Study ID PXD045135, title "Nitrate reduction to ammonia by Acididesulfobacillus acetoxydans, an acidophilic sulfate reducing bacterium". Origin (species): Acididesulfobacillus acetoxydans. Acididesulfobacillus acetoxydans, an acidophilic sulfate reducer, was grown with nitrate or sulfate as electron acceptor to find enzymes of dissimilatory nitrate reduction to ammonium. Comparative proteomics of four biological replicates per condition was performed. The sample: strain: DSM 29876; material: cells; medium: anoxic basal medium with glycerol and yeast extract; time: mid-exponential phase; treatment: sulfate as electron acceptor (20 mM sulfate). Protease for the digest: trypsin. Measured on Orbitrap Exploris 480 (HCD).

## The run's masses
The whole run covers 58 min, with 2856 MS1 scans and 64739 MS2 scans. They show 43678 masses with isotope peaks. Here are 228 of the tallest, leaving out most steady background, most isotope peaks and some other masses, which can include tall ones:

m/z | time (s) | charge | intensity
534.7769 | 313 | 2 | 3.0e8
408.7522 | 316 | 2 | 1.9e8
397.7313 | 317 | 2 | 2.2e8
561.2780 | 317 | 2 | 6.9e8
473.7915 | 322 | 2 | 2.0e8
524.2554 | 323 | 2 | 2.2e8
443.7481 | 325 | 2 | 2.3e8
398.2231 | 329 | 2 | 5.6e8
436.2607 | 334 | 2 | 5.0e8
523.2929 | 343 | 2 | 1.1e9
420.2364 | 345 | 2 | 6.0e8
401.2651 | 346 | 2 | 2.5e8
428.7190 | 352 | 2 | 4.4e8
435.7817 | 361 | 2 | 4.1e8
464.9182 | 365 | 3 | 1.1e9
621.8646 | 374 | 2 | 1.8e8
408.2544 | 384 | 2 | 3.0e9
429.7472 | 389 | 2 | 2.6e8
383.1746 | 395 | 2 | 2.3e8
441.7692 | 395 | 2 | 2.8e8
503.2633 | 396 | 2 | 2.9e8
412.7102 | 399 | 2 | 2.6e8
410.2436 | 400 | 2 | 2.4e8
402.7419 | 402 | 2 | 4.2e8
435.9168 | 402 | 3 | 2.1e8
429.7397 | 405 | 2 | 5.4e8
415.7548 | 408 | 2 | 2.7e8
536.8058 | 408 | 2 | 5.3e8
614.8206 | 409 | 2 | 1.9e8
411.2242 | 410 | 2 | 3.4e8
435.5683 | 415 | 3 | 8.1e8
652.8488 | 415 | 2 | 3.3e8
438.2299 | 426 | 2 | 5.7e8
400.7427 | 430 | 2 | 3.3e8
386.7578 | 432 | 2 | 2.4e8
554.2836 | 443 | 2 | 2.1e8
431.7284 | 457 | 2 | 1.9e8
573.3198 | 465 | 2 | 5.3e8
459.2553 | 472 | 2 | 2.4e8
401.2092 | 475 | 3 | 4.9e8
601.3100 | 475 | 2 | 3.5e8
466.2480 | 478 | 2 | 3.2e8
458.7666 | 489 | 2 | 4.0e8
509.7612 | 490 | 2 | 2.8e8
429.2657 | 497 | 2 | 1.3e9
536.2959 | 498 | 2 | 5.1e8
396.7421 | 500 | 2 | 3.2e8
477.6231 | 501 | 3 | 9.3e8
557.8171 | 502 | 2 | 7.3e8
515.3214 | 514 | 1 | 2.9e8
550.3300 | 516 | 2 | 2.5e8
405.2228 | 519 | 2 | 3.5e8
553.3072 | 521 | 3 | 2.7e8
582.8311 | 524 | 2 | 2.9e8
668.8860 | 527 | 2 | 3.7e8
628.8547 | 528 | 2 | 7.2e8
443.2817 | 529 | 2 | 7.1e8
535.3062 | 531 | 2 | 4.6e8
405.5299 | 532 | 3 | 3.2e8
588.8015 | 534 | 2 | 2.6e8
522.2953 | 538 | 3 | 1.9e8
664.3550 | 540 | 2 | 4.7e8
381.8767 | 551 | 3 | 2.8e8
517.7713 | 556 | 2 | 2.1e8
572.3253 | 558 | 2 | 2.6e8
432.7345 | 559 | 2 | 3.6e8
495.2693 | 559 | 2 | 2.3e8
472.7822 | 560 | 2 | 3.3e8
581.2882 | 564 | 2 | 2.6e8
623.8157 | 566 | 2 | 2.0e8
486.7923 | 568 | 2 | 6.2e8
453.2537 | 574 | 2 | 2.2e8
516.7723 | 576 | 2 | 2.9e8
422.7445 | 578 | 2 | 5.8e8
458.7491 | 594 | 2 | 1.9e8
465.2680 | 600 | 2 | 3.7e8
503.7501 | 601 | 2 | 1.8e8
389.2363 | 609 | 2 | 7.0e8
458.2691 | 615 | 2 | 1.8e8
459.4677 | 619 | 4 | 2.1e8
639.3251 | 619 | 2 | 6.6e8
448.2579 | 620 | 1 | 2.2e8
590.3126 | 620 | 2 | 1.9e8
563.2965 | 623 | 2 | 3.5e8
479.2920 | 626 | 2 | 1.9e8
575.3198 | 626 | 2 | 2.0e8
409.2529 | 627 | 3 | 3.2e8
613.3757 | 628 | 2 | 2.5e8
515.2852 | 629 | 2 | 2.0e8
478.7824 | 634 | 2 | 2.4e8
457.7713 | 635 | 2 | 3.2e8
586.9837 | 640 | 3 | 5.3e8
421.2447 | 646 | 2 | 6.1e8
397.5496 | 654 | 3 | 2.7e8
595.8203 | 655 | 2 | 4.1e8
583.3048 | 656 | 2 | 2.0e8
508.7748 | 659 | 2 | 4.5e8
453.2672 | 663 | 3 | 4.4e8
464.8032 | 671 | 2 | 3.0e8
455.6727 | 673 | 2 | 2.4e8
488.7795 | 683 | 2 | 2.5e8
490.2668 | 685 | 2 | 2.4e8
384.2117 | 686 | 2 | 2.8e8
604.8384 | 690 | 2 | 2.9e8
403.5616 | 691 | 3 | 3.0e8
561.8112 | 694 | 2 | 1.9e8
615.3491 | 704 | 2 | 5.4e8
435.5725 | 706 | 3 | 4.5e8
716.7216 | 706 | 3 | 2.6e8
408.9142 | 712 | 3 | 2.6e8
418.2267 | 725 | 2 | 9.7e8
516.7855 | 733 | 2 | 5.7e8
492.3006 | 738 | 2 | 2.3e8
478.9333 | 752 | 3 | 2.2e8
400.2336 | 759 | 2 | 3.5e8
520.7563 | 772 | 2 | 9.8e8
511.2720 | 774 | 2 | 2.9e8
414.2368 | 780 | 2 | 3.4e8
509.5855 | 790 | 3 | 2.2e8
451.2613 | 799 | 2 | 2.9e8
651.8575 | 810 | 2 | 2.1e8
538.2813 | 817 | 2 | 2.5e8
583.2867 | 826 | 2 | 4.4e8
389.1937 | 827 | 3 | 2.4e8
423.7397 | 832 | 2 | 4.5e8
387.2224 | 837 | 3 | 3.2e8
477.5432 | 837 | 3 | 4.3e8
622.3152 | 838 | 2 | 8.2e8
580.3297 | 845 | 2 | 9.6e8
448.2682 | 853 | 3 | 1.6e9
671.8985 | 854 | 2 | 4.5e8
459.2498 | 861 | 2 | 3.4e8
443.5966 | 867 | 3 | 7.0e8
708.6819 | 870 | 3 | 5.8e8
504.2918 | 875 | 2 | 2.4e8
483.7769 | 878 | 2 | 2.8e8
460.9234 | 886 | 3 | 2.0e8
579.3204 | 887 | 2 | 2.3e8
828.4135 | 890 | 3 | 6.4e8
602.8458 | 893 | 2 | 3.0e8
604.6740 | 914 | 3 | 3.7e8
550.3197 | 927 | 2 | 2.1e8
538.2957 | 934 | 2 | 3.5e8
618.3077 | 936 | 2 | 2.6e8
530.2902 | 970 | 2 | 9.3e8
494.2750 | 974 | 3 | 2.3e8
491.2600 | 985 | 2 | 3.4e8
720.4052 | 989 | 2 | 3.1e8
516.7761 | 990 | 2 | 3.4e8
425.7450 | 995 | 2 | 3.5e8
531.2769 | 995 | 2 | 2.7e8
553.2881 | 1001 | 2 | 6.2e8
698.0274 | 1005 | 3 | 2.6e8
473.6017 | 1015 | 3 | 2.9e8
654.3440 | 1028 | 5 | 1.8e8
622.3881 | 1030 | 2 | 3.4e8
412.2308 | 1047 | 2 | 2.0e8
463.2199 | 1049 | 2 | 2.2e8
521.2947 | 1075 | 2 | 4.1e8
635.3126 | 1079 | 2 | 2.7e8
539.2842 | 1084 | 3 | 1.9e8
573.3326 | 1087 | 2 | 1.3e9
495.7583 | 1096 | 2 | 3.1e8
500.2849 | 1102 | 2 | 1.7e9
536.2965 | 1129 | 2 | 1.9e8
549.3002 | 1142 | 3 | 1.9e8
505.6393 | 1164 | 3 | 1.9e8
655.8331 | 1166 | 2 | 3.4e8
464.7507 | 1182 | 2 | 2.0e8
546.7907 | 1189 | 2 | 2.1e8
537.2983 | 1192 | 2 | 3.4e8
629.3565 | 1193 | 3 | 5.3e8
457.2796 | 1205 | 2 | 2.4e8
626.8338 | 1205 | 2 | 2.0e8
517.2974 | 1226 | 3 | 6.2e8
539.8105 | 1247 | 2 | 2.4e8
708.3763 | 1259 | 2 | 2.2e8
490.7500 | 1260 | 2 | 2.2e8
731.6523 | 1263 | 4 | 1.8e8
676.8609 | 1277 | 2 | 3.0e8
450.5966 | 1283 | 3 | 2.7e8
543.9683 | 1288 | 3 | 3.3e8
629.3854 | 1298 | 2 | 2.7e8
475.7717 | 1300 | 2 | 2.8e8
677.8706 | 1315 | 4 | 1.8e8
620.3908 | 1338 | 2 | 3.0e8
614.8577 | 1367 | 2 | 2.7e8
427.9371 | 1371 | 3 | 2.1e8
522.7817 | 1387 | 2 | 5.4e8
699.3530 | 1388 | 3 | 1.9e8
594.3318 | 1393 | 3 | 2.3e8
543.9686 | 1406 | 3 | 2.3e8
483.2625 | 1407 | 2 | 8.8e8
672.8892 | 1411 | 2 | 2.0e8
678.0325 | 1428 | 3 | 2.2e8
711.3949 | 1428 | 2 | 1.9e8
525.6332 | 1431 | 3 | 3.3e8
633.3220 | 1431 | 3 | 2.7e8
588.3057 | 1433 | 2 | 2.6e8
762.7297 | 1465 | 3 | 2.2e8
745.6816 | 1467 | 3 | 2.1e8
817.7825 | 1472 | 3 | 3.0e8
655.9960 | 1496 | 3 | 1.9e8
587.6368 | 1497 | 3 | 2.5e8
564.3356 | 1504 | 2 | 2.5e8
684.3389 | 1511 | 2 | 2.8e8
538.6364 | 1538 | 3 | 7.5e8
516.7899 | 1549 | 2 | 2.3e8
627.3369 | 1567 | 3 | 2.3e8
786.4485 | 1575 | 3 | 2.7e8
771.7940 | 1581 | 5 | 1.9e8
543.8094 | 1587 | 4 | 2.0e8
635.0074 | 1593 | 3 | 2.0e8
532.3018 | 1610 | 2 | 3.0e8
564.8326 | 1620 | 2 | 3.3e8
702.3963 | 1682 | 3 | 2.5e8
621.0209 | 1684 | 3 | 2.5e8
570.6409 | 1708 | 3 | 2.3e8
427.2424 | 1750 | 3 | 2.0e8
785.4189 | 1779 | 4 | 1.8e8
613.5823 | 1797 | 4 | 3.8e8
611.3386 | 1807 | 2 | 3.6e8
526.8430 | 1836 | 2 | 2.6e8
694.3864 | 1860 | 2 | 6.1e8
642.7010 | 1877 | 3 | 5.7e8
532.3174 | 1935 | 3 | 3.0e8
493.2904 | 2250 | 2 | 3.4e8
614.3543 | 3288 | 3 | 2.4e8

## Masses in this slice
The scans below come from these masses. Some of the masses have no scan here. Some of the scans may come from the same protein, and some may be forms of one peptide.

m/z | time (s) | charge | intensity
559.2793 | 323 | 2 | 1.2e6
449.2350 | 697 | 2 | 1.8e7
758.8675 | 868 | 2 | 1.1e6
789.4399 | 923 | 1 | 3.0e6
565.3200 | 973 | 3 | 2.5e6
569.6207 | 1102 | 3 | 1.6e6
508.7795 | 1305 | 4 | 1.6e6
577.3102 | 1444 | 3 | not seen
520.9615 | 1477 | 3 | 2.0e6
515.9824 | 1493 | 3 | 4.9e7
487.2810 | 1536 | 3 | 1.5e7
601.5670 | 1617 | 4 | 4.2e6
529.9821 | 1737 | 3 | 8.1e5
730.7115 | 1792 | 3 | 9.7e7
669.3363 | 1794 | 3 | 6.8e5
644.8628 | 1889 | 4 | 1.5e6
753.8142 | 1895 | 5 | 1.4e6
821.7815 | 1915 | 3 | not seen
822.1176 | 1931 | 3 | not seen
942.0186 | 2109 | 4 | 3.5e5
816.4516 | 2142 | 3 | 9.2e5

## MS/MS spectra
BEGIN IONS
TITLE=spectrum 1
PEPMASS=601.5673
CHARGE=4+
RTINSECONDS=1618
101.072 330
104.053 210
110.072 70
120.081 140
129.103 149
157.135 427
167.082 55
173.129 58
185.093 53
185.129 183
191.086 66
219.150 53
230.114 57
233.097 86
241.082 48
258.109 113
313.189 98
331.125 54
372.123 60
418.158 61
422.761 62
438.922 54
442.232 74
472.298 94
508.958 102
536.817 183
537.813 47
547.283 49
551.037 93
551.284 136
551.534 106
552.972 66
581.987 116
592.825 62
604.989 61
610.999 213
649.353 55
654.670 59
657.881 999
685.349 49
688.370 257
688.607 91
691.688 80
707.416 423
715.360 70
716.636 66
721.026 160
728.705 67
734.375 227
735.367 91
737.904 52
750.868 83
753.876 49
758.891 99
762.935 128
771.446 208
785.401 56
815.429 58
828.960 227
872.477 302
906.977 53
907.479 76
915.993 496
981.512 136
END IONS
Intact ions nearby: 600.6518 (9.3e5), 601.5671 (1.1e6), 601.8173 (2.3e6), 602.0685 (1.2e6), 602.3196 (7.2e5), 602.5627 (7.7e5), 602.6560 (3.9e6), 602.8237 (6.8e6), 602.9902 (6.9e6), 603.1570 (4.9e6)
Peptide call: ALQEMSSDQVIEEVKASGLRGR
Assignment confidence: very strong, 99%
Alternative assignments: none
Annotated peaks:
422.761 y8 2+
472.298 y9 2+
536.817 y10 2+
657.881 y12 2+
438.922 y12 3+
707.416 y13 2+
771.446 y14 2+
828.960 y15 2+
552.972 y15 3+
872.477 y16 2+
581.987 y16 3+
915.993 y17 2+
610.999 y17 3+
981.512 y18 2+
185.129 b2
313.189 b3
442.232 b4
592.825 y11-NH3 2+
762.935 y14-NH3 2+
907.479 y17-NH3 2+
157.135 a2
230.114 int(QE-CO)
258.109 int(QE)
331.125 int(SDQ)
418.158 int(SSDQ)
101.072 immonium Q
104.053 immonium M

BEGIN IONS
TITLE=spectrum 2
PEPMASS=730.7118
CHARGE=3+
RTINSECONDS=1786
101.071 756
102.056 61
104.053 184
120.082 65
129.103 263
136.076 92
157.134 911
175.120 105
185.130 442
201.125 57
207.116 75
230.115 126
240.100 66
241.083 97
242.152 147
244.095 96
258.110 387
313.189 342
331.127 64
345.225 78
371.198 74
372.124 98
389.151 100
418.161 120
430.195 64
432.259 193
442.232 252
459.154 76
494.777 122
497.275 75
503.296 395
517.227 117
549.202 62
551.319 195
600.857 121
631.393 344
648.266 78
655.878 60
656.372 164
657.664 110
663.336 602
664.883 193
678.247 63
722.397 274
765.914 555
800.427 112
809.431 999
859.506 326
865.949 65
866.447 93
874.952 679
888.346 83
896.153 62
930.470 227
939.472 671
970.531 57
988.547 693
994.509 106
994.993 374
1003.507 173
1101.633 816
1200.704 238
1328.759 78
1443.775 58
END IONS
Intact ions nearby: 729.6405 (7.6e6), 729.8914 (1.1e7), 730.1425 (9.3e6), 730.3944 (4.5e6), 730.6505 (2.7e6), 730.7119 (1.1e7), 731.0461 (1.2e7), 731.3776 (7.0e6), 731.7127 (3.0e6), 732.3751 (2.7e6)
Compared with scan 1, the neutral mass is about 213.13 Da lighter. Recurring here: scan 1's b2, b3 and b4. Moved by the same mass, divided by the ion's charge: scan 1's y12 2+ to 551.319 (y10 2+ here), y13 2+ to 600.857 (y11 2+ here), y14 2+ to 664.883 (y12 2+ here), y15 2+ to 722.397 (y13 2+ here), y16 2+ to 765.914 (y14 2+ here).
Peptide call: ALQEMSSDQVIEEVKASGLR
Assignment confidence: very strong, 99%
Alternative assignments: none
Annotated peaks:
175.120 y1
345.225 y3
432.259 y4
503.296 y5
631.393 y6
859.506 y8
988.547 y9
494.777 y9 2+
1101.633 y10
551.319 y10 2+
1200.704 y11
600.857 y11 2+
1328.759 y12
664.883 y12 2+
722.397 y13 2+
765.914 y14 2+
809.431 y15 2+
874.952 y16 2+
939.472 y17 2+
1003.507 y18 2+
185.130 b2
313.189 b3
442.232 b4
970.531 y9-H2O
655.878 y12-H2O 2+
656.372 y12-NH3 2+
800.427 y15-H2O 2+
865.949 y16-H2O 2+
930.470 y17-H2O 2+
994.993 y18-NH3 2+
157.134 a2
230.115 int(QE-CO)
240.100 int(QE-H2O)
242.152 int(LQ)
244.095 int(DQ)
258.110 int(QE)
331.127 int(SDQ)
371.198 int(LQE)
389.151 int(QEM)
418.161 int(SSDQ)
430.195 int(SDQV)
101.071 immonium Q
102.056 immonium E
104.053 immonium M
866.447 y16-H2O 2+ M+1

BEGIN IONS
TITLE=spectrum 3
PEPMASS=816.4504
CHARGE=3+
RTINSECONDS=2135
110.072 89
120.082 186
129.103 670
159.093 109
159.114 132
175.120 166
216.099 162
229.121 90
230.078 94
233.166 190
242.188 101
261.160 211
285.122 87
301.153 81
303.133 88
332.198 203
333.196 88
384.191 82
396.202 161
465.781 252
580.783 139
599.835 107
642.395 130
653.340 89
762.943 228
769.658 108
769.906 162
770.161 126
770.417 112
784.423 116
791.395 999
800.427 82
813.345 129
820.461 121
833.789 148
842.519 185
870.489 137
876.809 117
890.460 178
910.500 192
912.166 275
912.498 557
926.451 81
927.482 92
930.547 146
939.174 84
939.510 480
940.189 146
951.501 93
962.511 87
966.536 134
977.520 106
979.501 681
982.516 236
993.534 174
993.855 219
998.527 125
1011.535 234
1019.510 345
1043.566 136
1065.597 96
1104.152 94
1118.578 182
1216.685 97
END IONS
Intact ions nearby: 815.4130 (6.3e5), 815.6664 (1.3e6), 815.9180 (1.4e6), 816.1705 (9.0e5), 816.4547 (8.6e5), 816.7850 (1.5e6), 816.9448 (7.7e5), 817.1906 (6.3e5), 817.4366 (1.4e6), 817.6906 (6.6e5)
Peptide call: IFALTGKVNNTGLVEVPMGMSLR
Assignment confidence: strong, 90%
Alternative assignments: none
Annotated peaks:
175.120 y1
791.395 y7
396.202 y7 2+
890.460 y8
1019.510 y9
1118.578 y10
951.501 y18 2+
261.160 b2
332.198 b3
1216.685 b12
599.835 b12-H2O 2+
820.461 b16-NH3 2+
233.166 a2
120.082 immonium F

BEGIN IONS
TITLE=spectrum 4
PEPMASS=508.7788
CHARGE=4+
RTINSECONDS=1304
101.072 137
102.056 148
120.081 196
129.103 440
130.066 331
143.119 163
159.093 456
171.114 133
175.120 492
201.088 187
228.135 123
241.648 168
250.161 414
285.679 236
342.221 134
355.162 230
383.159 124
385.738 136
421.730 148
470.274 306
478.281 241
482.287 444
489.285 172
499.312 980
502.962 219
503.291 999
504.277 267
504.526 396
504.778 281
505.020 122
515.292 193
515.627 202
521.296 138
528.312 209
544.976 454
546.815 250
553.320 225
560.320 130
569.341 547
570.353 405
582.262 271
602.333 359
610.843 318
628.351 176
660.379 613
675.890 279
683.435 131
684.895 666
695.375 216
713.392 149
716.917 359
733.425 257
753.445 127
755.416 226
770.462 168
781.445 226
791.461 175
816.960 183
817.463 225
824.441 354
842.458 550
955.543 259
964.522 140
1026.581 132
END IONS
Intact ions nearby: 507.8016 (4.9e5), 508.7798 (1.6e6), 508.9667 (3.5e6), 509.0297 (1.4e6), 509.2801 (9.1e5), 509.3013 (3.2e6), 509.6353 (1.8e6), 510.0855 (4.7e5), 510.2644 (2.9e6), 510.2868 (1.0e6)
Peptide call: QGDVAEIVQKEFKEKQR
Assignment confidence: very strong, 99%
Alternative assignments: none
Annotated peaks:
175.120 y1
560.320 y4
964.522 y7
546.815 y8 2+
610.843 y9 2+
660.379 y10 2+
716.917 y11 2+
478.281 y11 3+
781.445 y12 2+
521.296 y12 3+
816.960 y13 2+
544.976 y13 3+
817.463 y6-H2O
602.333 y9-NH3 2+
383.159 b4-NH3
101.072 a1
504.277 parent-H2O 4+
504.526 parent-NH3 4+
102.056 immonium E
120.081 immonium F
504.778 parent-NH3 4+ M+1
Apparently also in the isolation window: RLAEVWSLAPARR (3+, m/z 508.97): b4 470.274, y4 499.312, b5 569.341, y5 570.353, y6 683.435, y7 770.462, b7 842.458, b8 955.543, b9 1026.581

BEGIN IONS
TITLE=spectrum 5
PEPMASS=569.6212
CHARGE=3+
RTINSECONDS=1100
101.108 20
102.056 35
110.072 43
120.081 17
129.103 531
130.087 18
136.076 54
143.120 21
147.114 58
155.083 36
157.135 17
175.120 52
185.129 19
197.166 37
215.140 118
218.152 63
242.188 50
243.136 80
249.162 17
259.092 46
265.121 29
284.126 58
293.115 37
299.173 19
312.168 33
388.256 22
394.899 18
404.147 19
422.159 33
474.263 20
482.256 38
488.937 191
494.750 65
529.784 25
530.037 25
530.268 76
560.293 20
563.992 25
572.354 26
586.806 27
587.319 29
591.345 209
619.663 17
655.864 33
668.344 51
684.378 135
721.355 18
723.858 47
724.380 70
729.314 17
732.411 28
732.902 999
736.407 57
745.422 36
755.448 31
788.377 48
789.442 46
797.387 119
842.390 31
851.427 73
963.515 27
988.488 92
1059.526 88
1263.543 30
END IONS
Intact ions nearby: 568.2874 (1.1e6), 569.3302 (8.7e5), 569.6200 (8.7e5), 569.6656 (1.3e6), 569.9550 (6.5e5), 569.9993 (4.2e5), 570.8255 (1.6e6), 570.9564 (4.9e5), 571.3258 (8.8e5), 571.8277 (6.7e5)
Peptide call: IEEYIAHDGYQGIAK
Assignment confidence: very strong, 99%
Alternative assignments: none
Annotated peaks:
147.114 y1
218.152 y2
388.256 y4
736.407 y7
851.427 y8
988.488 y9
494.750 y9 2+
1059.526 y10
530.268 y10 2+
586.806 y11 2+
668.344 y12 2+
797.387 y14 2+
243.136 b2
129.103 y1-H2O
130.087 y1-NH3
723.858 y13-H2O 2+
788.377 y14-H2O 2+
215.140 a2
299.173 int(QGI)
404.147 int(EEY-H2O)
422.159 int(EEY)
101.108 immonium K
102.056 immonium E
110.072 immonium H
136.076 immonium Y

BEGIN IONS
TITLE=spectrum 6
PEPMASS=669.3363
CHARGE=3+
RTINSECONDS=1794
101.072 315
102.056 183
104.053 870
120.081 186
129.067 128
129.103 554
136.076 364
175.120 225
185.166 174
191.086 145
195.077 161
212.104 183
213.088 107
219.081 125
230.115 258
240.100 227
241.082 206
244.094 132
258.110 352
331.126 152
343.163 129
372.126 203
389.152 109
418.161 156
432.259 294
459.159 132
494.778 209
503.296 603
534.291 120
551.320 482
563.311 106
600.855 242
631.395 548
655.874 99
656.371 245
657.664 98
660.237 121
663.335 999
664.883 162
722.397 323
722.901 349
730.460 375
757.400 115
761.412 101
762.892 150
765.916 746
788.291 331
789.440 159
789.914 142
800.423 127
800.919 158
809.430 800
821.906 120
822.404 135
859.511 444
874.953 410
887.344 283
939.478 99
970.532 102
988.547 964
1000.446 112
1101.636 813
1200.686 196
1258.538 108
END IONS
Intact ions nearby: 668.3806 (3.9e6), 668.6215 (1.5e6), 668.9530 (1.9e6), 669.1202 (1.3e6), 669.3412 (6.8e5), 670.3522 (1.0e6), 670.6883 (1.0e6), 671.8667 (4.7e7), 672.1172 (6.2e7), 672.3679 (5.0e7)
Relative to scan 2, the neutral mass is about 184.13 Da lighter. The peaks in common include that scan's y10 2+, y11 2+, y12 2+, y13 2+, y14 2+, y15 2+, y16 2+ and y17 2+. Shifted by that mass: that scan's b4 to 258.110 (b2 here).
Peptide call: QEMSSDQVIEEVKASGLR
Assignment confidence: very strong, 99%
Alternative assignments: none
Annotated peaks:
175.120 y1
432.259 y4
503.296 y5
631.395 y6
730.460 y7
859.511 y8
988.547 y9
494.778 y9 2+
1101.636 y10
551.320 y10 2+
600.855 y11 2+
664.883 y12 2+
722.397 y13 2+
765.916 y14 2+
809.430 y15 2+
874.953 y16 2+
939.478 y17 2+
258.110 b2
389.152 b3
970.532 y9-H2O
655.874 y12-H2O 2+
656.371 y12-NH3 2+
757.400 y14-NH3 2+
800.423 y15-H2O 2+
800.919 y15-NH3 2+
240.100 b2-H2O
241.082 b2-NH3
372.126 b3-NH3
459.159 b4-NH3
660.237 b6-H2O
788.291 b7-H2O
1000.446 b9-H2O
1258.538 b11-H2O
101.072 a1
230.115 a2
663.335 parent-H2O 3+
191.086 int(MS-CO)
219.081 int(MS)
244.094 int(DQ)
331.126 int(SDQ)
343.163 int(DQV)
418.161 int(SSDQ)
102.056 immonium E
104.053 immonium M
722.901 y13 2+ M+1

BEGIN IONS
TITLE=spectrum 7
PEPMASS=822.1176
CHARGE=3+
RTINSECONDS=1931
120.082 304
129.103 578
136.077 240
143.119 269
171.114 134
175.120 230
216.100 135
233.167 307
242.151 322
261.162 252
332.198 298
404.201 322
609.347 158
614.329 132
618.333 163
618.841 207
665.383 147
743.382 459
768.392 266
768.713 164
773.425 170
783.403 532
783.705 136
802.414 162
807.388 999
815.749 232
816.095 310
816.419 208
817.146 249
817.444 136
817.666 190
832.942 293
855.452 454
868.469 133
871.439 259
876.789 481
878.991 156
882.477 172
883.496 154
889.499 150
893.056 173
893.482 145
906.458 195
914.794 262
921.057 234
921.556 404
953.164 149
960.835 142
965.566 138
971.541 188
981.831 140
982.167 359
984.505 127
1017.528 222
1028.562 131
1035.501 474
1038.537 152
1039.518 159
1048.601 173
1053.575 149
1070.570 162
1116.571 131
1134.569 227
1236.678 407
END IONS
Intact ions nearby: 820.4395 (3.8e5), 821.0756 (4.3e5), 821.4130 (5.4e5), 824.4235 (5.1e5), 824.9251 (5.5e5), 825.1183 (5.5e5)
Peptide call: IFALTGKVNNTGLVEVPM[+15.9949]GMSLR at M+1
Assignment confidence: weak, 45%
Alternative assignments: IFALTGKVNNTGLVEVPMGM[+15.9949]SLR at M+1 (weak, 40%)
The peaks do not settle the modification site.
Annotated peaks for the leading candidate:
175.120 y1
807.388 y7
404.201 y7 2+
906.458 y8
1035.501 y9
1134.569 y10
261.162 b2
332.198 b3
665.383 b13 2+
1070.570 y10-CH4SO
233.167 a2
120.082 immonium F

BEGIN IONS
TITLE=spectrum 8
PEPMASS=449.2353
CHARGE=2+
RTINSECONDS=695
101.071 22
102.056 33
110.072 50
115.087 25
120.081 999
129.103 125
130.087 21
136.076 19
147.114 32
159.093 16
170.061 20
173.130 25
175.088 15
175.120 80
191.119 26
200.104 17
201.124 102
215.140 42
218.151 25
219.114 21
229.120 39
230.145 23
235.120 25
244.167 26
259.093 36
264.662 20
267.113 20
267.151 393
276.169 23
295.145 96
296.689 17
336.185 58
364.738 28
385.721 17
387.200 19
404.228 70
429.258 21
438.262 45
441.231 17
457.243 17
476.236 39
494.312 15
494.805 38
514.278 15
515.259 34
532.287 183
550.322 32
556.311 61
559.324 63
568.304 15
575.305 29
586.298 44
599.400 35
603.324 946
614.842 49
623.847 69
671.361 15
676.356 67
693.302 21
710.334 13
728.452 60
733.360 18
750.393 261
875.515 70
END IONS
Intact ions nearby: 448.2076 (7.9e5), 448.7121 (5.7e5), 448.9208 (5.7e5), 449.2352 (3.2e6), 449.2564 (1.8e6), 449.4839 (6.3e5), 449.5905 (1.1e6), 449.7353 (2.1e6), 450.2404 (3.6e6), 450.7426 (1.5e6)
Peptide call: FFAQQTR
Assignment confidence: very strong, 99%
Alternative assignments: none
Annotated peaks:
175.120 y1
276.169 y2
404.228 y3
532.287 y4
603.324 y5
750.393 y6
295.145 b2
387.200 y3-NH3
514.278 y4-H2O
515.259 y4-NH3
586.298 y5-NH3
733.360 y6-NH3
476.236 b4-H2O
267.151 a2
191.119 int(FA-CO)
200.104 int(AQ)
219.114 int(FA)
101.071 immonium Q
120.081 immonium F

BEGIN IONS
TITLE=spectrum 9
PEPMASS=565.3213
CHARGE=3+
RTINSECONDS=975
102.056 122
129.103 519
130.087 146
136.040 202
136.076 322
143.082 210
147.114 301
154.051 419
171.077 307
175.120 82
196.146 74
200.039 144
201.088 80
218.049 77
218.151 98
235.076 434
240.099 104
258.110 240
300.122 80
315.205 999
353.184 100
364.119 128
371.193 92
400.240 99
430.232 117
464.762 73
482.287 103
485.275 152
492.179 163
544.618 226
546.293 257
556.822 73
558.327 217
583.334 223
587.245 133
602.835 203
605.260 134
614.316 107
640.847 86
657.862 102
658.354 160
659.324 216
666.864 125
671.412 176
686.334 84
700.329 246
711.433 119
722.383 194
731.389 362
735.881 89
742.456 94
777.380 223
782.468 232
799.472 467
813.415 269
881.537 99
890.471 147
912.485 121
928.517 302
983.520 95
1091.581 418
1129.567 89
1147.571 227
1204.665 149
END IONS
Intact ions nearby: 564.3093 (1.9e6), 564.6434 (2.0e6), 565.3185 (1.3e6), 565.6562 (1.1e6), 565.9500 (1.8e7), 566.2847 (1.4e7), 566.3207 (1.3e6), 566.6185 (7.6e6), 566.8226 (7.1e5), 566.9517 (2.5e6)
Peptide call: DREDALLVAKTHGLR
Assignment confidence: strong, 90%
Alternative assignments: none
Annotated peaks:
175.120 y1
482.287 y4
583.334 y5
711.433 y6
782.468 y7
881.537 y8
587.245 b5
700.329 b6
813.415 b7
912.485 b8
983.520 b9
102.056 immonium E
Apparently also in the isolation window: SM[+15.9949]EQIYEGAIKDPAK (3+, m/z 565.95): y1 147.114, y2 218.151, b2 235.076, y3 315.205, b3 364.119, y4 430.232, b4 492.179, y5 558.327, b5 605.260, y6 671.412, y7 742.456, y8 799.472, y9 928.517, y10 1091.581, y11 1204.665

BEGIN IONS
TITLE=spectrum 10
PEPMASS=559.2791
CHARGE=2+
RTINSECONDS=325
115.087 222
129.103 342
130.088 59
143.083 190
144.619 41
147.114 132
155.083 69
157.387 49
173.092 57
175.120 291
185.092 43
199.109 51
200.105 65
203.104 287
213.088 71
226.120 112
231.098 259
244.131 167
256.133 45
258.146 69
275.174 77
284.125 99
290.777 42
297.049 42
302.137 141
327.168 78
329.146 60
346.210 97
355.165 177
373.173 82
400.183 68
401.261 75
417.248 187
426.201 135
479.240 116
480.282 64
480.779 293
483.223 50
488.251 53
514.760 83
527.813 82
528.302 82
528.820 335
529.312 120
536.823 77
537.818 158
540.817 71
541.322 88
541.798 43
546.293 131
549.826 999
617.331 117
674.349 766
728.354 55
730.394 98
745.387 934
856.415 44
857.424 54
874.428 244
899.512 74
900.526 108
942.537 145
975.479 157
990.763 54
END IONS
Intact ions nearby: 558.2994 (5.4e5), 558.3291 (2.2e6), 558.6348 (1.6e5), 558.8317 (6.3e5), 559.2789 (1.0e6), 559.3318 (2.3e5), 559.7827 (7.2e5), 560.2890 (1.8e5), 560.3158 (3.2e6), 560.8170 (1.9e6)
Peptide call: AATEAGAEAAQK
Assignment confidence: very strong, 99%
Alternative assignments: none
Annotated peaks:
147.114 y1
275.174 y2
346.210 y3
417.248 y4
546.293 y5
617.331 y6
674.349 y7
745.387 y8
874.428 y9
975.479 y10
143.083 b2
244.131 b3
373.173 b4
129.103 y1-H2O
130.088 y1-NH3
258.146 y2-NH3
728.354 y8-NH3
856.415 y9-H2O
479.240 y10-H2O 2+
514.760 y11-H2O 2+
226.120 b3-H2O
355.165 b4-H2O
426.201 b5-H2O
483.223 b6-H2O
115.087 a2
155.083 int(AT-H2O)
173.092 int(AT)
200.105 int(AQ)
203.104 int(TE-CO)
213.088 int(TE-H2O)
231.098 int(TE)
284.125 int(ATE-H2O)
302.137 int(ATE)
329.146 int(EAGA)
400.183 int(EAAQ)

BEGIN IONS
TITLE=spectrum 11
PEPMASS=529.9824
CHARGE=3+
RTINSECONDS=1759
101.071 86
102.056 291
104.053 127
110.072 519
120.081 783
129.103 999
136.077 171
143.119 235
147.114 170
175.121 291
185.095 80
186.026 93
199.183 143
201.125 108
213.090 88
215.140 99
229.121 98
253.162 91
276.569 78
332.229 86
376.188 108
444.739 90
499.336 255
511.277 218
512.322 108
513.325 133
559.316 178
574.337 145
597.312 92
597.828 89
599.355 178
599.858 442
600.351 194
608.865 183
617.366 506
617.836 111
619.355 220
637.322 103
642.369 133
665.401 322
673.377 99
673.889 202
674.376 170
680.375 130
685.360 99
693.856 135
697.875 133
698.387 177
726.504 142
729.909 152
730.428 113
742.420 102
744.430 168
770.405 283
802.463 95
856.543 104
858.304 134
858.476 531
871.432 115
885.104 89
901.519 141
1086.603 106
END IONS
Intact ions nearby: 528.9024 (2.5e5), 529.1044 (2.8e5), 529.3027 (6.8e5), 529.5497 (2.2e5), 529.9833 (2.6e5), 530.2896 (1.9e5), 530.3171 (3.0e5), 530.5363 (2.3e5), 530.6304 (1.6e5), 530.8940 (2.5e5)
Peptide call: KIIFDIGGGIQNGKK
Assignment confidence: very strong, 99%
Alternative assignments: none
Annotated peaks:
147.114 y1
332.229 y3
574.337 y5
744.430 y7
858.476 y9
1086.603 y11
673.889 y13 2+
730.428 y14 2+
617.366 b5
901.519 b9
129.103 y1-H2O
599.355 b5-H2O
600.351 b5-NH3
376.188 int(IFD)
101.071 immonium Q
120.081 immonium F
Apparently also in the isolation window: LRLEEEFGGEVEKVPVKR (4+, m/z 529.30): y1 175.121, y4 499.336, b4 512.322, y6 726.504, b6 770.405

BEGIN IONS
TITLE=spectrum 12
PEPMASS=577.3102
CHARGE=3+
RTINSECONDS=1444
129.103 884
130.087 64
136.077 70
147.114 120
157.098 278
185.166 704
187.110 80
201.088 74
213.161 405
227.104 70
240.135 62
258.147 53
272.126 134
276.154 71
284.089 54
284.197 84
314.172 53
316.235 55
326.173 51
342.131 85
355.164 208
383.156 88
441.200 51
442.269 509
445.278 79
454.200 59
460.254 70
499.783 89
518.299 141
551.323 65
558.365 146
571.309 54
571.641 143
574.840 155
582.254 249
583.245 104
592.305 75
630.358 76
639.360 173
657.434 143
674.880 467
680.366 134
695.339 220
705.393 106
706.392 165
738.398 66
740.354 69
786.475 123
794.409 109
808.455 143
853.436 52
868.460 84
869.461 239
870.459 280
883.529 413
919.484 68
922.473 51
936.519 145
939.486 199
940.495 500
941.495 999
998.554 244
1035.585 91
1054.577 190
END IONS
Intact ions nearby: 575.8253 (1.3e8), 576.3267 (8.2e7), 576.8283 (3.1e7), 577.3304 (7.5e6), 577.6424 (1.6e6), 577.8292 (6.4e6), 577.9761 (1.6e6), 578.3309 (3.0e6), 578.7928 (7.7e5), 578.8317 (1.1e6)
Peptide call: QGDVAE[-18.0106]IVQKEFKEK
Assignment confidence: moderate, 65%
Alternative assignments: QGD[-18.0106]VAEIVQKEFKEK (very weak, 20%)
The peaks do not settle the modification site.
Annotated peaks for the leading candidate:
147.114 y1
276.154 y2
551.323 y4
680.366 y5
808.455 y6
936.519 y7
1035.585 y8
518.299 y8 2+
574.840 y9 2+
630.358 y10 2+
582.254 b6
695.339 b7
794.409 b8
922.473 b9
129.103 y1-H2O
130.087 y1-NH3
258.147 y2-H2O
919.484 y7-NH3
460.254 y7-NH3 2+
284.089 b3-NH3
383.156 b4-NH3
454.200 b5-NH3
571.309 parent-H2O 3+
571.641 parent-NH3 3+
272.126 int(GDV)

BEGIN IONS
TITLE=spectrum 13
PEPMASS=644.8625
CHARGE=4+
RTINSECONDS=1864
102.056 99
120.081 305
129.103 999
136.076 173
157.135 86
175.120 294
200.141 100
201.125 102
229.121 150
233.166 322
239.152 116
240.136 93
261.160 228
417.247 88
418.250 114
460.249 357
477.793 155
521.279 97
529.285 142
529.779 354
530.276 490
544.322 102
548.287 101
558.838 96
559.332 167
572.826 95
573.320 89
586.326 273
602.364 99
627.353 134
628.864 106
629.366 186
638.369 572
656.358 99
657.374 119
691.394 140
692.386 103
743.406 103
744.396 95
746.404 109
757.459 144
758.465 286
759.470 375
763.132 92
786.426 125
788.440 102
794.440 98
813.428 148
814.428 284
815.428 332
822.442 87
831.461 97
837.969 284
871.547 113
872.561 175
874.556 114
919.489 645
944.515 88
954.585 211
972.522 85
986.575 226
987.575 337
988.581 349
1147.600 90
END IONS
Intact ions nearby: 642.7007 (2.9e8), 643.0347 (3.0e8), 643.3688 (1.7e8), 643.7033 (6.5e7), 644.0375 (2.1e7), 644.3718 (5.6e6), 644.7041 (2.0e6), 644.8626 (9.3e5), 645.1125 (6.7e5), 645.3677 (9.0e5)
Peptide call: IFALTGKVNNTGLVEVPMGMSLRK at M+1
Assignment confidence: weak, 55%
Alternative assignments: none
Annotated peaks:
691.394 y6
822.442 y7
919.489 y8
460.249 y8 2+
1147.600 y10
261.160 b2
129.103 y1-H2O
200.141 y3-NH3 2+
233.166 a2
102.056 immonium E
120.081 immonium F

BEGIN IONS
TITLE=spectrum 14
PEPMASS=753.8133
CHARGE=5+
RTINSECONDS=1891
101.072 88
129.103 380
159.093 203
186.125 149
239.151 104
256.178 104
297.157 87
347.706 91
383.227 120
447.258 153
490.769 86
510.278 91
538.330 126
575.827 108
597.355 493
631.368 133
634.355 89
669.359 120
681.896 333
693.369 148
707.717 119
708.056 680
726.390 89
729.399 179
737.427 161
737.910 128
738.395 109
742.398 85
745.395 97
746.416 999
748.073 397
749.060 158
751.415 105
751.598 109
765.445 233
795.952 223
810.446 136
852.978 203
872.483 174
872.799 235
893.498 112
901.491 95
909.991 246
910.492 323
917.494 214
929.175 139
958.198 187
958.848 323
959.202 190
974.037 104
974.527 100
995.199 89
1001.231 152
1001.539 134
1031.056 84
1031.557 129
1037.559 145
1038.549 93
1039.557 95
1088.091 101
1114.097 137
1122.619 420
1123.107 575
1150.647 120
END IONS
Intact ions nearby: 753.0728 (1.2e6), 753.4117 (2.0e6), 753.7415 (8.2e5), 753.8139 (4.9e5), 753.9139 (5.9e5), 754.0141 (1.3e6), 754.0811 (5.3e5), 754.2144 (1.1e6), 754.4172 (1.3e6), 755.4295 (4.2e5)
Peptide call: VRPPFPAQSGLWGKPTNINNVETWANVPHILRR
Assignment confidence: very strong, 99%
Alternative assignments: none
Annotated peaks:
538.330 y9 2+
631.368 y10 2+
681.896 y11 2+
746.416 y12 2+
795.952 y13 2+
852.978 y14 2+
909.991 y15 2+
1122.619 y19 2+
810.446 y21 3+
872.483 y22 3+
929.175 y24 3+
958.198 y25 3+
256.178 b2
597.355 b5
347.706 b6 2+
765.445 b7
383.227 b7 2+
893.498 b8
447.258 b8 2+
490.769 b9 2+
1037.559 b10
1150.647 b11
575.827 b11 2+
917.494 b17 2+
974.037 b18 2+
1031.056 b19 2+
1088.091 b20 2+
737.910 y12-NH3 2+
901.491 y15-NH3 2+
1114.097 y19-NH3 2+
239.151 b2-NH3
510.278 b10-H2O 2+
186.125 int(GK)
297.157 int(PAQ)
101.072 immonium Q
159.093 immonium W
910.492 y15 2+ M+1
1031.557 b19 2+ M+1

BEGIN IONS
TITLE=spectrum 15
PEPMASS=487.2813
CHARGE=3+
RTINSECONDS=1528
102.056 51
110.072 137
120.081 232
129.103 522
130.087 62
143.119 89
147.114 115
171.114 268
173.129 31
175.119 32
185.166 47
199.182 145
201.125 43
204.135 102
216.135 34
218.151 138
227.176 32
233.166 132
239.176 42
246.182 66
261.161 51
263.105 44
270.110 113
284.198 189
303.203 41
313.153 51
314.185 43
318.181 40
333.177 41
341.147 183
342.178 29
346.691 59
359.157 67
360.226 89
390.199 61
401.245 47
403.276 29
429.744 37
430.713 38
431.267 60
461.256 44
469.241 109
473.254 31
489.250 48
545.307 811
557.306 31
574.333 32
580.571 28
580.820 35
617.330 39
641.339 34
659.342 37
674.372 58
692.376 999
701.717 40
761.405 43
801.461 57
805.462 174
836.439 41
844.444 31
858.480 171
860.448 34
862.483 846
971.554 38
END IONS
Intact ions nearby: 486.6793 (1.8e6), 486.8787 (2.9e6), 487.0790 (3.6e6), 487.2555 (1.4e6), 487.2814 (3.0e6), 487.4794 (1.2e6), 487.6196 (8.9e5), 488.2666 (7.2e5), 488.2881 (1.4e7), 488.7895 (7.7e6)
Compared with scan 11, the neutral mass is about 128.10 Da lighter. The peaks in common include that scan's y1, y5 and y9.
Peptide call: IIFDIGGGIQNGKK
Assignment confidence: strong, 90%
Alternative assignments: none
Annotated peaks:
147.114 y1
574.333 y5
801.461 y8
858.480 y9
429.744 y9 2+
971.554 y10
617.330 y12 2+
227.176 b2
129.103 y1-H2O
130.087 y1-NH3
557.306 y5-NH3
199.182 a2
120.081 immonium F

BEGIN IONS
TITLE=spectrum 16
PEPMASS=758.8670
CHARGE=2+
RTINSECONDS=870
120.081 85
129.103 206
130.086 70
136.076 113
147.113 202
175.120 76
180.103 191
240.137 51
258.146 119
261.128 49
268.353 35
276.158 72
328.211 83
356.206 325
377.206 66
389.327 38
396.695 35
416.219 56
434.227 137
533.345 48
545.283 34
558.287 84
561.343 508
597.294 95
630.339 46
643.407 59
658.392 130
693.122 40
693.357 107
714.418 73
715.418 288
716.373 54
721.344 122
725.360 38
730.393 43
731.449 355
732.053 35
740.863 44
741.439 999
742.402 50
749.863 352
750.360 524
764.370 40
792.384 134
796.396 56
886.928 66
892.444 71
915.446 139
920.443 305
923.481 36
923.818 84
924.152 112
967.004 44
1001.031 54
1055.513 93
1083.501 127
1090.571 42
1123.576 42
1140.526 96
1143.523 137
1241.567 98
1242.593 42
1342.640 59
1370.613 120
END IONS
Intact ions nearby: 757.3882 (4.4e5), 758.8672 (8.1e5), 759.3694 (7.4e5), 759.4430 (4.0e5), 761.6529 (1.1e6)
Peptide call: RGAAW[+15.9949]YAQYGTEK
Assignment confidence: strong, 90%
Alternative assignments: none
Annotated peaks:
147.113 y1
276.158 y2
377.206 y3
434.227 y4
597.294 y5
725.360 y6
796.396 y7
356.206 b4
558.287 b5
721.344 b6
792.384 b7
396.695 b7 2+
920.443 b8
1083.501 b9
1140.526 b10
1241.567 b11
1370.613 b12
129.103 y1-H2O
130.086 y1-NH3
258.146 y2-H2O
416.219 y4-H2O
1143.523 y9-H2O
1342.640 y12-H2O
328.211 a4
892.444 a8
1055.513 a9
749.863 parent-H2O 2+
750.360 parent-NH3 2+
136.076 immonium Y

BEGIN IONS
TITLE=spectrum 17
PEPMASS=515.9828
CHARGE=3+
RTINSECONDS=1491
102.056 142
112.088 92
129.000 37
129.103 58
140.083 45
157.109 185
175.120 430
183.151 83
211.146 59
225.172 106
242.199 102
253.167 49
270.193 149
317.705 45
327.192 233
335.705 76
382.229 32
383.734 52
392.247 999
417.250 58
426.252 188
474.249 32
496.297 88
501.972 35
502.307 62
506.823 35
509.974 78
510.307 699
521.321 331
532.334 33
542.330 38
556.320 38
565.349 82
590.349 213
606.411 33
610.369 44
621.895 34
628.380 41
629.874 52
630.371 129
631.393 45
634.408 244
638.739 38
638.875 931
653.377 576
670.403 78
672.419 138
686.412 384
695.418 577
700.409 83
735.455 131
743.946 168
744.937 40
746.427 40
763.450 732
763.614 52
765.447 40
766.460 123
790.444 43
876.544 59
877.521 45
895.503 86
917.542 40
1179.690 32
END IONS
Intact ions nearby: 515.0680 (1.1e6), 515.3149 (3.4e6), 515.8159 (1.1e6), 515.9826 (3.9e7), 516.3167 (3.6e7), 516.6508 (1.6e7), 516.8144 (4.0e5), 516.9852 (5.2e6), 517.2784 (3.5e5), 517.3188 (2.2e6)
Peptide call: RLPPGLELPRLER
Assignment confidence: very strong, 99%
Alternative assignments: none
Annotated peaks:
175.120 y1
417.250 y3
670.403 y5
335.705 y5 2+
392.247 y6 2+
1179.690 y10
590.349 y10 2+
638.875 y11 2+
426.252 y11 3+
695.418 y12 2+
270.193 b2
521.321 b5
634.408 b6
317.705 b6 2+
763.450 b7
382.229 b7 2+
565.349 b10 2+
621.895 b11 2+
686.412 b12 2+
157.109 y1-H2O
556.320 y4-NH3
653.377 y5-NH3
327.192 y5-NH3 2+
766.460 y6-NH3
383.734 y6-NH3 2+
895.503 y7-NH3
629.874 y11-H2O 2+
253.167 b2-NH3
746.427 b7-NH3
242.199 a2
606.411 a6
735.455 a7
509.974 parent-H2O 3+
510.307 parent-NH3 3+
183.151 int(LP-CO)
211.146 int(LP)
102.056 immonium E
112.088 immonium R-NH3

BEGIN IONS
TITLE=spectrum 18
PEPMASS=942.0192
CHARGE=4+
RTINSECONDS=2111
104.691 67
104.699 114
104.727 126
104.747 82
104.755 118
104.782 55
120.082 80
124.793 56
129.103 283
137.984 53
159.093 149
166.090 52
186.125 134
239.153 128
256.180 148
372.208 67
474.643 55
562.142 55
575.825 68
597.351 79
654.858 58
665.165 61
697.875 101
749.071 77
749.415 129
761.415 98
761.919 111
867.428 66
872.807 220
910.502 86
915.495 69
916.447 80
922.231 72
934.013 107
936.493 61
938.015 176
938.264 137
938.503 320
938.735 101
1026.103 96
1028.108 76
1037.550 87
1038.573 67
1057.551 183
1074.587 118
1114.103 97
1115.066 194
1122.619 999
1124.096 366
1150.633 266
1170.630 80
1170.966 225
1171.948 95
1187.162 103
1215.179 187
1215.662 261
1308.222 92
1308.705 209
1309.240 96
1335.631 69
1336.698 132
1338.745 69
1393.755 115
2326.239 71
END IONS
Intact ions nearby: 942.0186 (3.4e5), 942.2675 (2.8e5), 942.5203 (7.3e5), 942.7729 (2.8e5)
Same neutral mass as scan 14, at another charge, but 4 min later. Shared peaks include that scan's b2, b5, b10, b11, b11 2+ and y19 2+.
Peptide call: VRPPFPAQSGLWGKPTNINNVETWANVPHILRR
Assignment confidence: weak, 60%
Alternative assignments: none
Annotated peaks:
1122.619 y19 2+
1215.179 y21 2+
1308.222 y22 2+
1170.630 y31 3+
256.180 b2
597.351 b5
1037.550 b10
1150.633 b11
575.825 b11 2+
1336.698 b12
1393.755 b13
761.415 b14 2+
1114.103 y19-NH3 2+
239.153 b2-NH3
372.208 int(WGK)
120.082 immonium F
159.093 immonium W
761.919 b14 2+ M+1
1170.966 y31 3+ M+1

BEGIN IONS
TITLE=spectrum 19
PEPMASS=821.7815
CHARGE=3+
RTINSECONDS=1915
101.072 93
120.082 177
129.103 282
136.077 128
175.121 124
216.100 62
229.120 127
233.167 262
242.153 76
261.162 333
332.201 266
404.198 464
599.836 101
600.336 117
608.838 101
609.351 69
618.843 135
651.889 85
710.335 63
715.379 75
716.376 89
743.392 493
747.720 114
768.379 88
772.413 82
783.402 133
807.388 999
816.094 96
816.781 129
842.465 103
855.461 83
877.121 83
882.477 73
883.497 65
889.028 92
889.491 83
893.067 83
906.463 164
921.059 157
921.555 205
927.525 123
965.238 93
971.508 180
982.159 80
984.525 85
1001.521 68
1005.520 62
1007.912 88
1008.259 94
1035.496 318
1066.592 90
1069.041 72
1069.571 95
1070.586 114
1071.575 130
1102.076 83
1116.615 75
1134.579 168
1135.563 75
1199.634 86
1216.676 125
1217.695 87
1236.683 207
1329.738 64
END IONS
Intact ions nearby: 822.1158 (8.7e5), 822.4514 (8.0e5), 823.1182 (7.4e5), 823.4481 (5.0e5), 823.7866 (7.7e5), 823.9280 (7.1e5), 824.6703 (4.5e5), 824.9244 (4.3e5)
Peptide call: IFALTGKVNNTGLVEVPMGM[+15.9949]SLR
Assignment confidence: weak, 45%
Alternative assignments: IFALTGKVNNTGLVEVPM[+15.9949]GMSLR (weak, 45%)
The peaks do not settle the modification site.
Annotated peaks for the leading candidate:
175.121 y1
710.335 y6
807.388 y7
404.198 y7 2+
906.463 y8
1035.496 y9
1134.579 y10
1102.076 y21 2+
261.162 b2
332.201 b3
1216.676 b12
608.838 b12 2+
1329.738 b13
971.508 b19 2+
743.392 y7-CH4SO
1001.521 y19-NH3 2+
927.525 b9-NH3
1199.634 b12-NH3
599.836 b12-H2O 2+
600.336 b12-NH3 2+
233.167 a2
816.094 parent-NH3 3+
216.100 int(NT)
229.120 int(VE)
120.082 immonium F

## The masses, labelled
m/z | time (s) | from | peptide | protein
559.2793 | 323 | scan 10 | AATEAGAEAAQK | BMC domain protein (A0A8S0W7Z0)
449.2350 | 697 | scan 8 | FFAQQTR | NADH:ubiquinone reductase (H+-translocating) (A0A8S0WF70)
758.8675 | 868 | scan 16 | RGAAW[+15.9949]YAQYGTEK | NADH:ubiquinone reductase (H+-translocating) (A0A8S0WF70)
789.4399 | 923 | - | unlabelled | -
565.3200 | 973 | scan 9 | DREDALLVAKTHGLR | nadE
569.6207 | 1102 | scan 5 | IEEYIAHDGYQGIAK | NADH:ubiquinone reductase (H+-translocating) (A0A8S0WF70)
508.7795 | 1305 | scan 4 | QGDVAEIVQKEFKEKQR | NADH:ubiquinone reductase (H+-translocating) (A0A8S0WF70)
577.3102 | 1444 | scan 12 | QGDVAE[-18.0106]IVQKEFKEK (site uncertain) | NADH:ubiquinone reductase (H+-translocating) (A0A8S0WF70)
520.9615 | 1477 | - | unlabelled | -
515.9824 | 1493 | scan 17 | RLPPGLELPRLER | nadE
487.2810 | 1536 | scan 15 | IIFDIGGGIQNGKK | NADH:ubiquinone reductase (H+-translocating) (A0A8S0WF70)
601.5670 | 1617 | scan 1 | ALQEMSSDQVIEEVKASGLRGR | NADH:ubiquinone reductase (H+-translocating) (A0A8S0WF70)
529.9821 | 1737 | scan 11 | KIIFDIGGGIQNGKK | NADH:ubiquinone reductase (H+-translocating) (A0A8S0WF70)
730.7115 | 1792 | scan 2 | ALQEMSSDQVIEEVKASGLR | NADH:ubiquinone reductase (H+-translocating) (A0A8S0WF70)
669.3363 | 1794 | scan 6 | QEMSSDQVIEEVKASGLR | NADH:ubiquinone reductase (H+-translocating) (A0A8S0WF70)
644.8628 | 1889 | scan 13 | IFALTGKVNNTGLVEVPMGMSLRK at M+1 (uncertain) | NADH:ubiquinone reductase (H+-translocating) (A0A8S0WF70), if the peptide is right
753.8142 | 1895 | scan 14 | VRPPFPAQSGLWGKPTNINNVETWANVPHILRR | NADH:ubiquinone reductase (H+-translocating) (A0A8S0WF70)
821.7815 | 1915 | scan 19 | IFALTGKVNNTGLVEVPMGM[+15.9949]SLR (site uncertain) | NADH:ubiquinone reductase (H+-translocating) (A0A8S0WF70)
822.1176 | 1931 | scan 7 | IFALTGKVNNTGLVEVPM[+15.9949]GMSLR at M+1 (site uncertain) | NADH:ubiquinone reductase (H+-translocating) (A0A8S0WF70)
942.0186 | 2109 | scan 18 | VRPPFPAQSGLWGKPTNINNVETWANVPHILRR (uncertain) | NADH:ubiquinone reductase (H+-translocating) (A0A8S0WF70), if the peptide is right
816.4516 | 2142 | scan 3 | IFALTGKVNNTGLVEVPMGMSLR | NADH:ubiquinone reductase (H+-translocating) (A0A8S0WF70)

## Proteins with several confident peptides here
- Scans 1, 2, 3, 4, 5, 6, 7, 8, 11, 12, 14, 15, 16 and 19: 12 peptides of NADH:ubiquinone reductase (H+-translocating) (DEACI_0615, A0A8S0WF70). These scans cover residues 129-145, 168-174, 188-224, 360-404 and 410-447 of its 654 residues. Scans 13 and 18 may belong here too.
- Scans 9 and 17: 2 peptides of NH(3)-dependent NAD(+) synthetase (nadE, A0A8S0XAR9). These scans cover residues 68-82 and 243-255 of its 257 residues.